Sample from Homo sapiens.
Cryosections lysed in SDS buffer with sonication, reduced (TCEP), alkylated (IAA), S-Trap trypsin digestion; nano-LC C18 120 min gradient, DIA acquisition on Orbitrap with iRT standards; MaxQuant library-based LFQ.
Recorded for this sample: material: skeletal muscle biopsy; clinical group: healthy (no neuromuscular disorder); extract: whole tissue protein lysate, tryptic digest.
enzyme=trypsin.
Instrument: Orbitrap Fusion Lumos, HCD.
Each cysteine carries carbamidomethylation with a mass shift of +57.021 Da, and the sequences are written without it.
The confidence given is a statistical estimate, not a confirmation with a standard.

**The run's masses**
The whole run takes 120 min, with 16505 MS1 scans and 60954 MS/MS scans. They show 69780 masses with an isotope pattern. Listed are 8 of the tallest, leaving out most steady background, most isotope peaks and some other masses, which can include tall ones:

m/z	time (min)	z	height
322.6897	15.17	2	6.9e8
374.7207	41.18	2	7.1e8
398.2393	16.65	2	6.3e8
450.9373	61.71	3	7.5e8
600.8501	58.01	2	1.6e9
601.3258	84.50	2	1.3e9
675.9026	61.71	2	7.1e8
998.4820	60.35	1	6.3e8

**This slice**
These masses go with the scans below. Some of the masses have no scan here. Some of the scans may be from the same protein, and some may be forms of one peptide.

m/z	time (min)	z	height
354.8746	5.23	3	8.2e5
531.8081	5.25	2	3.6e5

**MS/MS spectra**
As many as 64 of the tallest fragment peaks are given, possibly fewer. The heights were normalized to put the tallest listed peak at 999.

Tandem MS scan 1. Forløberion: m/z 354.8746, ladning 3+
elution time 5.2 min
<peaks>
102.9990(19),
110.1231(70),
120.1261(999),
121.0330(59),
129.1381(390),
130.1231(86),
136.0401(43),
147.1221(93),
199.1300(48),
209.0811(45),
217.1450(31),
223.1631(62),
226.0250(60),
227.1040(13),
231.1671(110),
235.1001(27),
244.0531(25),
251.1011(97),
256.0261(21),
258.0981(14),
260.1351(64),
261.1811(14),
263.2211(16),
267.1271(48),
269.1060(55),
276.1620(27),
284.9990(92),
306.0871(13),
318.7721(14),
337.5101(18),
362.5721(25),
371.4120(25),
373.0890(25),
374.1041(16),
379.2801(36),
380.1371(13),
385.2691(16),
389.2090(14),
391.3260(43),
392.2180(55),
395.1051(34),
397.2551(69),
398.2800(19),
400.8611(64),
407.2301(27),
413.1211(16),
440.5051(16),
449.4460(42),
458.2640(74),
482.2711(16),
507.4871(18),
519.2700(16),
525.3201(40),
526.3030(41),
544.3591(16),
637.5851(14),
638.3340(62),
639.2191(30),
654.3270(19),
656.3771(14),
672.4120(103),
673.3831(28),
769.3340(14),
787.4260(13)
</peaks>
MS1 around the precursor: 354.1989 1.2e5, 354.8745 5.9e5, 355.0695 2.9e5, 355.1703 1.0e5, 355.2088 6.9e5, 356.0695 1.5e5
Ions assigned: 397.2551 is y3 +HLK; 199.1300 is y3(2+); 672.4120 is y5 +FK; 458.2640 is y7(2+) +DK; 235.1001 is a2
Candidates: {"FDKFKHLK": 0.90}
Source protein: Myoglobin (MB, P02144)

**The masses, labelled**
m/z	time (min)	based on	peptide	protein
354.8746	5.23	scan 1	FDKFKHLK	MB
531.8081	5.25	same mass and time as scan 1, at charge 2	FDKFKHLK	MB